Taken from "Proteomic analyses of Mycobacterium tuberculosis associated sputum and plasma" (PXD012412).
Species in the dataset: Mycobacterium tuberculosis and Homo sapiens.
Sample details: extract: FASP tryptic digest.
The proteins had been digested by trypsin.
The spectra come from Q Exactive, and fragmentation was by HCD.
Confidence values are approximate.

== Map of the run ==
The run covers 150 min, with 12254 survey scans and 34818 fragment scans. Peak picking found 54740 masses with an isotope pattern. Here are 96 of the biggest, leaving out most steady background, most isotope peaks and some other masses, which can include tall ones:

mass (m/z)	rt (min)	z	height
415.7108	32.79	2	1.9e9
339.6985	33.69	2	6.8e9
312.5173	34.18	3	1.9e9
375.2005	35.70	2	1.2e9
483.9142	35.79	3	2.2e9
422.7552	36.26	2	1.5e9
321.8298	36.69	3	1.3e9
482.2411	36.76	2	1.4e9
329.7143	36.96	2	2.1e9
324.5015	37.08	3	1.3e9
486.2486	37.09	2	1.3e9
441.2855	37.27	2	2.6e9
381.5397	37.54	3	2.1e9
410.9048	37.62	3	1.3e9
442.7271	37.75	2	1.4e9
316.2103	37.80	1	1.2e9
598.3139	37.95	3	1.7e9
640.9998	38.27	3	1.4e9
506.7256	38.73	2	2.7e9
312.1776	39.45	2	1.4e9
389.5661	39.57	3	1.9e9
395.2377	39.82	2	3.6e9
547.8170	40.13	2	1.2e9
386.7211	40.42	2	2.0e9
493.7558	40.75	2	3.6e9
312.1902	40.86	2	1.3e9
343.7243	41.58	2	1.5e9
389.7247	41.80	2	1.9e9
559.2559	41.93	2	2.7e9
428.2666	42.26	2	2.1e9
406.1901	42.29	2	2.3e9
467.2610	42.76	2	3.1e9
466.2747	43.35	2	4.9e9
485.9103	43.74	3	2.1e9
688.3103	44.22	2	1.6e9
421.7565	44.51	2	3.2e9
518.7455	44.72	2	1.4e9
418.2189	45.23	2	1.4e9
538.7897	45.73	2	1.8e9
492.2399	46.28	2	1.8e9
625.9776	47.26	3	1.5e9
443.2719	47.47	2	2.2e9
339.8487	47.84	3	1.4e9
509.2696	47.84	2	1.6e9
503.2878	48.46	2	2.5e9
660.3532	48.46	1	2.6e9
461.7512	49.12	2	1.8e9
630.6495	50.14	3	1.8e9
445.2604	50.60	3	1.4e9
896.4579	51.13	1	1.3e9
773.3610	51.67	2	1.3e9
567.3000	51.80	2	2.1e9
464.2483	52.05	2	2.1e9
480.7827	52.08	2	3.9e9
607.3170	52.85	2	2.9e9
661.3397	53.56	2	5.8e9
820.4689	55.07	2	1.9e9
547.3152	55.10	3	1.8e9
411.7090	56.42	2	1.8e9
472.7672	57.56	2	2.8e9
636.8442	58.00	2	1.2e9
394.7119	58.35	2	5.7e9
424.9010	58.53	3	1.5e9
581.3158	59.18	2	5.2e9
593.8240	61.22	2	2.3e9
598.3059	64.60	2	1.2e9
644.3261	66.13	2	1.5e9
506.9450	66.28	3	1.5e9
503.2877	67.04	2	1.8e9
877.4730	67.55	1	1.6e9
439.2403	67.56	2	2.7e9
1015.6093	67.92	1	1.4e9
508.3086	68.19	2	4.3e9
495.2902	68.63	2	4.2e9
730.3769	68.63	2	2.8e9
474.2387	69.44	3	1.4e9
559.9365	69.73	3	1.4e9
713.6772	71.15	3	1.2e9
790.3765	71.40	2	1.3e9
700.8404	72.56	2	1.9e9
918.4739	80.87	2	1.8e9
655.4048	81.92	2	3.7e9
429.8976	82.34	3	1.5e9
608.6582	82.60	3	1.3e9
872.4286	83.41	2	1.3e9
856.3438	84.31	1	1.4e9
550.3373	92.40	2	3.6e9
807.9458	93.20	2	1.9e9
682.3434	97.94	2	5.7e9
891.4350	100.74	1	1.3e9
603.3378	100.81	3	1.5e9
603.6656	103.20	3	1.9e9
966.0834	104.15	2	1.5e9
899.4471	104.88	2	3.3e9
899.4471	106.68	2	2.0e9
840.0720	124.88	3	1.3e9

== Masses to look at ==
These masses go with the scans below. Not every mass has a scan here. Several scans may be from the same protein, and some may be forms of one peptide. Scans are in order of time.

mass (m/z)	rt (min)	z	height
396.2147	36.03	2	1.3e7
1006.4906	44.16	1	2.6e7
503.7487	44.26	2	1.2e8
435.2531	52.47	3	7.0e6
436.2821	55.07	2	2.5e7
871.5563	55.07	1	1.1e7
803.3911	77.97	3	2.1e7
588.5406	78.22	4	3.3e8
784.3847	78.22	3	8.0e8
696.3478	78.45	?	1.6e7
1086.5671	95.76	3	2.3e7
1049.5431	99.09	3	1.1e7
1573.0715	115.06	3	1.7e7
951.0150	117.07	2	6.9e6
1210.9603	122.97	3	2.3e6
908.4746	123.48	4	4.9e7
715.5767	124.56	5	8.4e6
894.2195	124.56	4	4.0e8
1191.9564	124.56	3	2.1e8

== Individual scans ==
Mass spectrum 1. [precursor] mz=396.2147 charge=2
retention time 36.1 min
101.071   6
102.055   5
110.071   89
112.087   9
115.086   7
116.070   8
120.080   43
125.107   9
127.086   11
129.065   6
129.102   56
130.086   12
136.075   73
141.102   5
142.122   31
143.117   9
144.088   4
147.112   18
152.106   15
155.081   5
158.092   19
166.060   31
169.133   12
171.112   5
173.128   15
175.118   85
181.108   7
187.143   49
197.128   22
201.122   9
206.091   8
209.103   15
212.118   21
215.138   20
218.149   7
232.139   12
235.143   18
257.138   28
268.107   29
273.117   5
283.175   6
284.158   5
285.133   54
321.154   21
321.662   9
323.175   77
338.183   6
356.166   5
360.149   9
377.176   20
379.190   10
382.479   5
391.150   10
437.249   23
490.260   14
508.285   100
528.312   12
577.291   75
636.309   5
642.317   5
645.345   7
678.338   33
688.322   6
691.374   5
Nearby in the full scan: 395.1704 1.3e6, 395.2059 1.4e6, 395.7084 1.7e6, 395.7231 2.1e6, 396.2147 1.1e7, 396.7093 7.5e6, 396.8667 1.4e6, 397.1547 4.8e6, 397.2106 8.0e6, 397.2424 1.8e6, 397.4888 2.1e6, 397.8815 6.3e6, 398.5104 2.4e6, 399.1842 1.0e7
Sequence: LTSLSDR
Confidence in the match: 99%
Source protein: Complement C4-B (C4B, P0C0L5) (or a close relative)
Explained peaks:
  112.087 immonium R-17
  158.092 y1-17
  175.118 y1
  187.143 a2
  197.128 b2-18
  215.138 b2
  273.117 y2-17
  284.158 b3-18
  360.149 y3-17
  377.176 y3
  490.260 y4
  577.291 y5
  678.338 y6

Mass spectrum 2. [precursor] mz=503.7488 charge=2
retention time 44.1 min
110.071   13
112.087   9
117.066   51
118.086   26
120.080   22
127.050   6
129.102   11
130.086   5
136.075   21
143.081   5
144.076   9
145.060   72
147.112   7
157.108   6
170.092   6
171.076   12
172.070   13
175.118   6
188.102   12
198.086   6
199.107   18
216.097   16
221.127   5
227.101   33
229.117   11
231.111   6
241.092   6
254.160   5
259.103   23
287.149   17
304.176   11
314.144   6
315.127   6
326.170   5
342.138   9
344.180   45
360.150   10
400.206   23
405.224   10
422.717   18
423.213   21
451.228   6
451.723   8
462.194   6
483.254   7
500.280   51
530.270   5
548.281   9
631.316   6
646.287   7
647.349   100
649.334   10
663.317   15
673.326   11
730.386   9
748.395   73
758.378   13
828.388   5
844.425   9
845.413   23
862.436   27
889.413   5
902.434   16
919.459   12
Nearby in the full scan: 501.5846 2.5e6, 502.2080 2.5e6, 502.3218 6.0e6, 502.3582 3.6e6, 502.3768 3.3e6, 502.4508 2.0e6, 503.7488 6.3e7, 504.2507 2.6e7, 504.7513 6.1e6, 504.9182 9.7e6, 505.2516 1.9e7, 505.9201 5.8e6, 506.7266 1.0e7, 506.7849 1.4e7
Sequence: SGNTFRPEV
Confidence in the match: 99%
Source protein: Immunoglobulin alpha-2 heavy chain (P0DOX2) (or a close relative)
Explained peaks:
  112.087 immonium R-17
  117.066 a2
  118.086 y1
  120.080 immonium F
  127.050 b2-18
  144.076 int GN-28
  145.060 b2
  172.070 int GN
  188.102 int NT-28
  198.086 int NT-18
  199.107 int PE-28
  216.097 int NT
  227.101 int PE
  229.117 y2-18
  231.111 a3
  241.092 b3-18
  254.160 int RP
  259.103 b3
  304.176 int FR
  326.170 y3-18
  342.138 b4-18
  344.180 y3
  360.150 b4
  405.224 int TFR
  422.717 y7-18^2
  423.213 y7-17^2
  451.228 y8-18^2
  451.723 y8-17^2
  483.254 y4-17
  500.280 y4
  530.270 int FRPE
  646.287 b6-17
  647.349 y5
  663.317 b6
  730.386 y6-18
  748.395 y6
  844.425 y7-18
  845.413 y7-17
  862.436 y7
  889.413 b8
  902.434 y8-17
  919.459 y8

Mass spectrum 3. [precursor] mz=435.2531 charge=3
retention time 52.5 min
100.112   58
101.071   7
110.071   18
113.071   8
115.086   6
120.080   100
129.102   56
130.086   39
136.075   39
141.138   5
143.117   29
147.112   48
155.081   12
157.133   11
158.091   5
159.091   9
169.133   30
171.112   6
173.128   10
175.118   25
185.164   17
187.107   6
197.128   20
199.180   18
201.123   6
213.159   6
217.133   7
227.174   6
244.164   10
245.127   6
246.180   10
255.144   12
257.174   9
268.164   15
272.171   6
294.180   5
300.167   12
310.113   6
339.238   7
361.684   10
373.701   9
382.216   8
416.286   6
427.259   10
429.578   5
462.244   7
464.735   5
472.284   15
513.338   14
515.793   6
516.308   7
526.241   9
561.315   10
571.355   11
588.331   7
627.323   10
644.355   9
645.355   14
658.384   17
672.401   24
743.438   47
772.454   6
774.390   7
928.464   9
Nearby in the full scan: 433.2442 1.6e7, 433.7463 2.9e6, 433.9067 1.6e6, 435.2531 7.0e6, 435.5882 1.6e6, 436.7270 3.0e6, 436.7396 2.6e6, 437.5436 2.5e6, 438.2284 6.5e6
Sequence: KDRPFFPGLVK
Confidence in the match: 99%
Source protein: Nucleoside diphosphate kinase B (NME2, P22392) (or a close relative)
Explained peaks:
  120.080 immonium F
  129.102 y1-18
  130.086 y1-17
  147.112 y1
  246.180 y2
  257.174 y5^2
  268.164 int PGL
  382.216 b3-18
  416.286 y4
  429.578 precursor-17^3
  464.735 b8-17^2
  513.338 y5
  588.331 y10^2
  627.323 b5-17
  644.355 b5
  774.390 b6-17
  928.464 b8-17

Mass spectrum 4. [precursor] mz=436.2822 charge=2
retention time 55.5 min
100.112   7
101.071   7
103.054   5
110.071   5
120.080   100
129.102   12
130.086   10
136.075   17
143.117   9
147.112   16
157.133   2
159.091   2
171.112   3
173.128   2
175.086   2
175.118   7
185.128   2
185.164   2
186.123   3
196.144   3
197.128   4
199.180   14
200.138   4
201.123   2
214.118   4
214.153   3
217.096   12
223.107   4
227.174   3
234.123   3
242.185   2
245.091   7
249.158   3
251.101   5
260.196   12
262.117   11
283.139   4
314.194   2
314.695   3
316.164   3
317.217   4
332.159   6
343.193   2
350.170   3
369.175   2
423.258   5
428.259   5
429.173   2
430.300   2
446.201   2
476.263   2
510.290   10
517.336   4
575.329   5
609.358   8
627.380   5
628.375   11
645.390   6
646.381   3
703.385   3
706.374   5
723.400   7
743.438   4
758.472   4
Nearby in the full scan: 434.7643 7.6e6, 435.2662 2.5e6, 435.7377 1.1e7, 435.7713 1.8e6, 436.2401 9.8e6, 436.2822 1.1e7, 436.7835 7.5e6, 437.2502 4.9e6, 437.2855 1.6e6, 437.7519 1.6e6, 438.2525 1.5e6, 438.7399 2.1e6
Sequence: LLQSLGLK
Confidence in the match: 99%
Source protein: Major vault protein (MVP, Q14764)
Explained peaks:
  101.071 immonium Q
  129.102 y1-18
  130.086 y1-17
  147.112 y1
  199.180 a2
  227.174 b2
  242.185 y2-18
  260.196 y2
  314.194 y6-18^2
  317.217 y3
  430.300 y4
  517.336 y5
  627.380 y6-18
  645.390 y6
  758.472 y7
Probably co-isolated: FNVSYLK [z=2] - b2 262.117, y3 423.258, y4 510.290, y5 609.358, y6 723.400

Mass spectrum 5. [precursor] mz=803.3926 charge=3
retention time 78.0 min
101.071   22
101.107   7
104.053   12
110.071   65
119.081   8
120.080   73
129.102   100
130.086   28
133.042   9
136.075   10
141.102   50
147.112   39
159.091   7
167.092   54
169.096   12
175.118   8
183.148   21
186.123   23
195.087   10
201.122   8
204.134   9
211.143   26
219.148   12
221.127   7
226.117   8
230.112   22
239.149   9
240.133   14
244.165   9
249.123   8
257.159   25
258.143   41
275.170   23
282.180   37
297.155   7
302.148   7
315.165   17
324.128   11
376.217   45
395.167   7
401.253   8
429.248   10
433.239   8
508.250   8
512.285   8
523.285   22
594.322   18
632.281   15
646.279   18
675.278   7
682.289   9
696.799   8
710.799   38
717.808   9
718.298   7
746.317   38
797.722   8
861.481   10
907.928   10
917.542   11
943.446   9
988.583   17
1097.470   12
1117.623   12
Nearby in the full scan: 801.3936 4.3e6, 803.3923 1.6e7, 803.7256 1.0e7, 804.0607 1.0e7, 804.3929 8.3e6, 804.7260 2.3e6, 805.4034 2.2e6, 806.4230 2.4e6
Sequence: KGETFSC(cam)MVGH(cam)EALPLAFTQK
Confidence in the match: 50%
Also possible: KGETFSC(cam)M(cam)VGHEALPLAFTQK, 15%
Localization is not certain.
Source protein: Immunoglobulin alpha-2 heavy chain (P0DOX2) (or a close relative), if the peptide is right
Explained peaks (top candidate):
  101.071 immonium Q
  101.107 a1
  104.053 immonium M
  110.071 immonium H
  120.080 immonium F
  129.102 y1-18
  130.086 y1-17
  133.042 immonium C(cam)
  147.112 y1
  169.096 b2-17
  183.148 int LP-28
  186.123 b2
  211.143 int LP
  221.127 int TF-28
  230.112 int TQ
  249.123 int TF
  257.159 y2-18
  258.143 y2-17
  275.170 y2
  282.180 int ALP
  297.155 b3-18
  315.165 b3
  324.128 int H(cam)E
  376.217 y3
  395.167 int H(cam)EA
  429.248 int PLAF
  433.239 int LAFT
  508.250 int H(cam)EAL
  523.285 y4
  594.322 y5
  646.279 b11^2
  710.799 b12^2
  746.317 b13^2
  797.722 precursor-17^3
  907.928 b16^2
  917.542 y8
  943.446 b17^2
  988.583 y9
  1097.470 b10
  1117.623 y10

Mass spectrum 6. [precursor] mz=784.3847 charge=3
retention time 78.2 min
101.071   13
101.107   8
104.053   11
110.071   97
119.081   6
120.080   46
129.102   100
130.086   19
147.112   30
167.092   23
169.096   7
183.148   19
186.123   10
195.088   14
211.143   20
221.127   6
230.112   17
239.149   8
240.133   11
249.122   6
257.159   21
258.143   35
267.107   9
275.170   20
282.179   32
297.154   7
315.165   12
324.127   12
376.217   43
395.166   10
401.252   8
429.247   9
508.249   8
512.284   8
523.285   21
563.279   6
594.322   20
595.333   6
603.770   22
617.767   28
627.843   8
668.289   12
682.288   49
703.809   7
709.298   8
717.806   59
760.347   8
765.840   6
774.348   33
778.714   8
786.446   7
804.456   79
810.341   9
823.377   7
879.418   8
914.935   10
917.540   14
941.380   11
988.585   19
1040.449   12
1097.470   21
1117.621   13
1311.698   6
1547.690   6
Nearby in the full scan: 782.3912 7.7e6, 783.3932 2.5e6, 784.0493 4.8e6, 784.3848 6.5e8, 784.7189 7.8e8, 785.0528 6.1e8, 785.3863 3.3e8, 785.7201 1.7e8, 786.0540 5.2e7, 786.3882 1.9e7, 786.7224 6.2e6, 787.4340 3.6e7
Sequence: KGETFSC(cam)MVGHEALPLAFTQK
Confidence in the match: 99%
Source protein: Immunoglobulin alpha-2 heavy chain (P0DOX2) (or a close relative)
Explained peaks:
  101.071 immonium Q
  101.107 a1
  104.053 immonium M
  110.071 immonium H
  120.080 immonium F
  129.102 y1-18
  130.086 y1-17
  147.112 y1
  167.092 int GH-28
  169.096 b2-17
  183.148 int LP-28
  186.123 b2
  195.088 int GH
  211.143 int LP
  221.127 int TF-28
  230.112 int TQ
  249.122 int TF
  257.159 y2-18
  258.143 y2-17
  267.107 int HE
  275.170 y2
  282.179 int ALP
  297.154 b3-18
  315.165 b3
  324.127 int GHE
  376.217 y3
  395.166 int GHEA
  429.247 int PLAF
  523.285 y4
  563.279 b5
  594.322 y5
  617.767 b11^2
  627.843 y11^2
  682.288 b12^2
  709.298 b13-17^2
  717.806 b13^2
  765.840 b14-17^2
  774.348 b14^2
  778.714 precursor-17^3
  786.446 y7-18
  804.456 y7
  810.341 b7
  879.418 b16^2
  914.935 b17^2
  917.540 y8
  941.380 b8
  988.585 y9
  1040.449 b9
  1097.470 b10
  1117.621 y10
  1311.698 y12
  1547.690 b14

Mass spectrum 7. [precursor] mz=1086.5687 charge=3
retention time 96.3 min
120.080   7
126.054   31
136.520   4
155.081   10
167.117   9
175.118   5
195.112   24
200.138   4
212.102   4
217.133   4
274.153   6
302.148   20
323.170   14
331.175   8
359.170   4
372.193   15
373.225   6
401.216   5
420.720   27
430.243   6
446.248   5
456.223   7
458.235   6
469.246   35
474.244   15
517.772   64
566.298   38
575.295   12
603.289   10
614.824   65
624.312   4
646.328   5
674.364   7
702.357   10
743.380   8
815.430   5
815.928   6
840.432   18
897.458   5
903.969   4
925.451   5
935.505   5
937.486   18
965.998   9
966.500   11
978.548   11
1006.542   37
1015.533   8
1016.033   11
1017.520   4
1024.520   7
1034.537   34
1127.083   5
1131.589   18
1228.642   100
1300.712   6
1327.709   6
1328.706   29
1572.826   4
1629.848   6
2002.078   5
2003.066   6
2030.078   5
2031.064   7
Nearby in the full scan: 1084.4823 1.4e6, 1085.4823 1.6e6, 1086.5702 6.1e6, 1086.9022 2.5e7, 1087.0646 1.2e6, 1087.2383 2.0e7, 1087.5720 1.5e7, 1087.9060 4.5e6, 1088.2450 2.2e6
Sequence: RGPYPPGPLAPPQPFGPGFVPPPPPPPYGPGR
Confidence in the match: 90%
Source protein: Submaxillary gland androgen-regulated protein 3B (SMR3B, P02814)
Explained peaks:
  120.080 immonium F
  155.081 int GP
  167.117 int PP-28
  175.118 y1
  195.112 int PP
  212.102 int GPG
  302.148 int PFG
  323.170 int PPQ
  359.170 int FGPG
  372.193 y7^2
  401.216 int PGFV
  420.720 y8^2
  446.248 a4
  456.223 int PFGPG
  469.246 y9^2
  474.244 b4
  517.772 y10^2
  566.298 y11^2
  603.289 int PFGPGF
  614.824 y12^2
  624.312 int PPQPFG
  646.328 y6
  743.380 y7
  815.430 b16^2
  815.928 b16^2 isotope
  840.432 y8
  935.505 b9
  937.486 y9
  965.998 b19^2
  966.500 b19^2 isotope
  978.548 a10
  1006.542 b10
  1015.533 b20^2
  1016.033 b20^2 isotope
  1017.520 y10-17
  1034.537 y10
  1131.589 y11
  1228.642 y12
  1300.712 a13
  1327.709 y13
  1328.706 b13
  1572.826 b15
  1629.848 b16

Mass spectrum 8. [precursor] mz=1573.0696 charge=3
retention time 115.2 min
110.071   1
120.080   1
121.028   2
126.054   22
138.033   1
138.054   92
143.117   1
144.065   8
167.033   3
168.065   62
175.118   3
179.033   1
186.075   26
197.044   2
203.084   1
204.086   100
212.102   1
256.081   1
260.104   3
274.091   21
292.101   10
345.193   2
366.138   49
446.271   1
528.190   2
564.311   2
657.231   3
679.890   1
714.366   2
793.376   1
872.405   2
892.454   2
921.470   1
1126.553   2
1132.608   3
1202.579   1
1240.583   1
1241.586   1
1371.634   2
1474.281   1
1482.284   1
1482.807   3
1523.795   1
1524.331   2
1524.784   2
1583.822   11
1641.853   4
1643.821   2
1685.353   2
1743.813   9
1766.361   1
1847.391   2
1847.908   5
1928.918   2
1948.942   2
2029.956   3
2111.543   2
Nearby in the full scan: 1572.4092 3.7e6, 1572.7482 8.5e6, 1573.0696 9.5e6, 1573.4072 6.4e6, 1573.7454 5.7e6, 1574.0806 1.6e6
Sequence: none found

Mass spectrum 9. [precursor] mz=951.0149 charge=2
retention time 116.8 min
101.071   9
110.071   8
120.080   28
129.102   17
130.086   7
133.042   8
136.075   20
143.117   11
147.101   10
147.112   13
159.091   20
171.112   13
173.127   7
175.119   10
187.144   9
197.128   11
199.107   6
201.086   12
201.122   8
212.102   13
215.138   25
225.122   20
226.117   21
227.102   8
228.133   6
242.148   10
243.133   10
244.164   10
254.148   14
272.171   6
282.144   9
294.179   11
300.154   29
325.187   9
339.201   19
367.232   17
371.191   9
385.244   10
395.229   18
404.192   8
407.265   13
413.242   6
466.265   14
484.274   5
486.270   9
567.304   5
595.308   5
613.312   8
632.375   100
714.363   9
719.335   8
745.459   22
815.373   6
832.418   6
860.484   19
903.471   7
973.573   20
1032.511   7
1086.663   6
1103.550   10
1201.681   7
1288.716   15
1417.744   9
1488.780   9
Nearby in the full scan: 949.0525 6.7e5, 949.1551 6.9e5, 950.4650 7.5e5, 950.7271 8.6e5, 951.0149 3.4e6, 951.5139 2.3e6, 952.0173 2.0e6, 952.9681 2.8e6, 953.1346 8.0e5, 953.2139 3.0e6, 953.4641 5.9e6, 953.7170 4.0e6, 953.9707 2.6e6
Sequence: ELGLAESDIIDIPQLFK
Confidence in the match: 99%
Source protein: Protein-arginine deiminase type-4 (PADI4, Q9UM07)
Explained peaks:
  101.071 immonium Q
  120.080 immonium F
  129.102 y1-18
  130.086 y1-17
  143.117 int LG-28
  147.112 y1
  171.112 int LG
  201.086 int AE
  215.138 a2
  225.122 b2-18
  226.117 int PQ
  242.148 int QL
  243.133 b2
  282.144 b3-18
  294.179 y2
  300.154 b3
  339.201 int IPQ
  371.191 int GLAE
  385.244 a4
  395.229 b4-18
  407.265 y3
  413.242 b4
  466.265 b5-18
  484.274 b5
  486.270 int PQLF
  595.308 b6-18
  613.312 b6
  632.375 y5
  745.459 y6
  815.373 b8
  860.484 y7
  973.573 y8
  1086.663 y9
  1201.681 y10
  1288.716 y11
  1417.744 y12
  1488.780 y13

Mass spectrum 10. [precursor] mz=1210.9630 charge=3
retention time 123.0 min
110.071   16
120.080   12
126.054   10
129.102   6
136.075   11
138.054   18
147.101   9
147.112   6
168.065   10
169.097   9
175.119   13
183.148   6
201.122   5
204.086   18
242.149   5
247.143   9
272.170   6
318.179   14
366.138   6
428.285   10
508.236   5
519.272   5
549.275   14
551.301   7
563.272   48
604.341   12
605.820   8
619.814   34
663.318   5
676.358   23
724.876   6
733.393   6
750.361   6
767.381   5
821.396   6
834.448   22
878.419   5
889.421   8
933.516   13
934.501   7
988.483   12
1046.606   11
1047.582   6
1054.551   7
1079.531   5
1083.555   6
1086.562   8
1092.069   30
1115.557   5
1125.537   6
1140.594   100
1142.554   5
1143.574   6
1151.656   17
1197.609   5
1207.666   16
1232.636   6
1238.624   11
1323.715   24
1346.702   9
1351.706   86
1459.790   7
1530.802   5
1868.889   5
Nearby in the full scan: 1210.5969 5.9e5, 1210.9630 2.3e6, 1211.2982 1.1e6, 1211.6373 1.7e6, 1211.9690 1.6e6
Sequence: SGNTFRPEVHLLPPPSEELALNE(cam)LVTLTC(cam)LAR
Confidence in the match: 75%
Source protein: Immunoglobulin alpha-2 heavy chain (P0DOX2) (or a close relative), if the peptide is right
Explained peaks:
  110.071 immonium H
  120.080 immonium F
  175.119 y1
  201.122 int VT
  508.236 int PPPSE
  519.272 y4
  563.272 b10^2
  619.814 b11^2
  663.318 b6
  676.358 b12^2
  724.876 b13^2
  733.393 y6
  834.448 y7
  889.421 b8
  933.516 y8
  988.483 b9
  1046.606 y9
  1083.555 y19-17^2
  1086.562 b20^2
  1092.069 y19^2
  1125.537 b10
  1140.594 y20^2
  1238.624 b11
  1323.715 a12
  1346.702 y11
  1351.706 b12
  1459.790 y12

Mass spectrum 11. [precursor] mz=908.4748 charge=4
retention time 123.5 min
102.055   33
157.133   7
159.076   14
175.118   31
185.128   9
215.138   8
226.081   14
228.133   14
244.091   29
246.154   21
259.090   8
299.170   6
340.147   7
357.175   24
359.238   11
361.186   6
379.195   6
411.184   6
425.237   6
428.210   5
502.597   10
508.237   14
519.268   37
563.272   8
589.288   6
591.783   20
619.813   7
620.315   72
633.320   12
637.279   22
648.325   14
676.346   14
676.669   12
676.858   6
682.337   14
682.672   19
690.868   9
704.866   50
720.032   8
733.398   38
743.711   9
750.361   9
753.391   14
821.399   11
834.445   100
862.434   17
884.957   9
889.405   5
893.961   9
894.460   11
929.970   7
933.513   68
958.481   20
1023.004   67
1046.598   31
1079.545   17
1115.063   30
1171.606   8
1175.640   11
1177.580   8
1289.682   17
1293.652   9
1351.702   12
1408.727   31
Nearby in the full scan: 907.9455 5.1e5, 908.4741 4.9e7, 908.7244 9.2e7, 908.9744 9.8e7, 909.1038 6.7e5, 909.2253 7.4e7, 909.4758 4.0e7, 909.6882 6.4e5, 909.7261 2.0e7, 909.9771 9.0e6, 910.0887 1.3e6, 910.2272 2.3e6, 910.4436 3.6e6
Sequence: SGNTFRPEVH(cam)LLPPPSEELALNELVTLTC(cam)LAR
Confidence in the match: 70%
Source protein: Immunoglobulin alpha-2 heavy chain (P0DOX2) (or a close relative), if the peptide is right
Explained peaks:
  102.055 immonium E
  157.133 int LA-28
  175.118 y1
  185.128 int LA
  215.138 int TL
  226.081 int NE-18
  228.133 int LN
  244.091 int NE
  246.154 y2
  259.090 int EE
  299.170 int ALN
  357.175 int LNE
  359.238 y3
  379.195 int PPPS
  411.184 int PPSE
  428.210 int ALNE
  502.597 b13^3
  508.237 int PPPSE
  519.268 y4
  591.783 b10^2
  620.315 y5
  637.279 int PPPSEE
  648.325 b11^2
  682.337 b18^3
  682.672 b18^3 isotope
  704.866 b12^2
  720.032 b19^3
  733.398 y6
  743.711 b20^3
  753.391 b13^2
  834.445 y7
  862.434 b23^3
  884.957 b16-18^2
  889.405 b8
  893.961 b16^2
  894.460 b16^2 isotope
  933.513 y8
  958.481 b17^2
  1023.004 b18^2
  1046.598 y9
  1079.545 b19^2
  1115.063 b20^2
  1171.606 b21^2
  1175.640 y10
  1289.682 y11
  1408.727 b12

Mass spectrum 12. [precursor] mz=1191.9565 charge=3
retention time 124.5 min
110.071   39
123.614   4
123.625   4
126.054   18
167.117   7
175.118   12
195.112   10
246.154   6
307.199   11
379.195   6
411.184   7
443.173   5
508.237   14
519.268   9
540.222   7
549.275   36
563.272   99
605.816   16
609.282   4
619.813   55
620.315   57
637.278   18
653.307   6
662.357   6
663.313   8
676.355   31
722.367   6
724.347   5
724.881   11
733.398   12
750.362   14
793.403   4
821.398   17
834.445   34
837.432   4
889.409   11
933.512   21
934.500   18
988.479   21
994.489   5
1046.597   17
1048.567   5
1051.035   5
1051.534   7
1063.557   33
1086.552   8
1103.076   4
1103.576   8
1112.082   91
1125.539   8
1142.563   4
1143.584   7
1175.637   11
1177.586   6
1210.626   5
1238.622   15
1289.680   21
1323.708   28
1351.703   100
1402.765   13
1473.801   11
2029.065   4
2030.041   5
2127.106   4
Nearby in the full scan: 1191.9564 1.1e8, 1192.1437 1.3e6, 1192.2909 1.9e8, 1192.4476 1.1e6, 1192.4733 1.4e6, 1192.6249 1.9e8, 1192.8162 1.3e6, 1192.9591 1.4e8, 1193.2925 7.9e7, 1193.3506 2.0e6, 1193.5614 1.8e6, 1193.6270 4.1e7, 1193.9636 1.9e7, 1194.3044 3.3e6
Sequence: SGNTFRPEVHLLPPPSEELALNELVTLTC(cam)LAR
Confidence in the match: 99%
Source protein: Immunoglobulin alpha-2 heavy chain (P0DOX2) (or a close relative)
Explained peaks:
  110.071 immonium H
  167.117 int PP-28
  175.118 y1
  195.112 int PP
  246.154 y2
  379.195 int PPPS
  411.184 int PPSE
  443.173 int PSEE
  508.237 int PPPSE
  519.268 y4
  563.272 b10^2
  619.813 b11^2
  620.315 y5
  637.278 int PPPSEE
  653.307 int PPSEEL
  663.313 b6
  676.355 b12^2
  724.881 b13^2
  733.398 y6
  834.445 y7
  889.409 b8
  933.512 y8
  988.479 b9
  994.489 b18^2
  1046.597 y9
  1051.035 b19^2
  1051.534 b19^2 isotope
  1063.557 y19^2
  1086.552 b20^2
  1103.076 y20-18^2
  1103.576 y20-17^2
  1112.082 y20^2
  1125.539 b10
  1175.637 y10
  1210.626 a11
  1238.622 b11
  1289.680 y11
  1323.708 a12
  1351.703 b12
  1402.765 y12
  1473.801 y13
  2029.065 y18

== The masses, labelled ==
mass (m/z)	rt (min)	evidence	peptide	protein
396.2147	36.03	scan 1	LTSLSDR	C4B (or a close relative)
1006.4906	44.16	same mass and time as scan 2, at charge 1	SGNTFRPEV	Immunoglobulin alpha-2 heavy chain (P0DOX2) (or a close relative)
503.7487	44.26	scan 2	SGNTFRPEV	Immunoglobulin alpha-2 heavy chain (P0DOX2) (or a close relative)
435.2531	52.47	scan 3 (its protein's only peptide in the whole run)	KDRPFFPGLVK	NME2 (or a close relative) (rests on one peptide)
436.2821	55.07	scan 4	LLQSLGLK	MVP
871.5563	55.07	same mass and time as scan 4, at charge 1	LLQSLGLK	MVP
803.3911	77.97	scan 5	KGETFSC(cam)MVGH(cam)EALPLAFTQK (uncertain)	Immunoglobulin alpha-2 heavy chain (P0DOX2) (or a close relative), if the peptide is right
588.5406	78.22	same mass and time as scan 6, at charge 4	KGETFSC(cam)MVGHEALPLAFTQK	Immunoglobulin alpha-2 heavy chain (P0DOX2) (or a close relative)
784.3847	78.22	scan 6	KGETFSC(cam)MVGHEALPLAFTQK	Immunoglobulin alpha-2 heavy chain (P0DOX2) (or a close relative)
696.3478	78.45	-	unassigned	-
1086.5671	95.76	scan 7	RGPYPPGPLAPPQPFGPGFVPPPPPPPYGPGR	SMR3B
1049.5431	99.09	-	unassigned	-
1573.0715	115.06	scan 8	unassigned	-
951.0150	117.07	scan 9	ELGLAESDIIDIPQLFK	PADI4
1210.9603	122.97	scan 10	SGNTFRPEVHLLPPPSEELALNE(cam)LVTLTC(cam)LAR (uncertain)	Immunoglobulin alpha-2 heavy chain (P0DOX2) (or a close relative), if the peptide is right
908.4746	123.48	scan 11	SGNTFRPEVH(cam)LLPPPSEELALNELVTLTC(cam)LAR (uncertain)	Immunoglobulin alpha-2 heavy chain (P0DOX2) (or a close relative), if the peptide is right
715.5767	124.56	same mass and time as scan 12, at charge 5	SGNTFRPEVHLLPPPSEELALNELVTLTC(cam)LAR	Immunoglobulin alpha-2 heavy chain (P0DOX2) (or a close relative)
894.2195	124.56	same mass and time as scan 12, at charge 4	SGNTFRPEVHLLPPPSEELALNELVTLTC(cam)LAR	Immunoglobulin alpha-2 heavy chain (P0DOX2) (or a close relative)
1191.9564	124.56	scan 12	SGNTFRPEVHLLPPPSEELALNELVTLTC(cam)LAR	Immunoglobulin alpha-2 heavy chain (P0DOX2) (or a close relative)

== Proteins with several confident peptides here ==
- Scans 2, 6 and 12: 3 peptides of Immunoglobulin alpha-2 heavy chain (P0DOX2). These scans cover residues 324-355 and 409-429 of its 455 residues. Each could also come from a close relative. Scans 5, 10 and 11 may belong here too.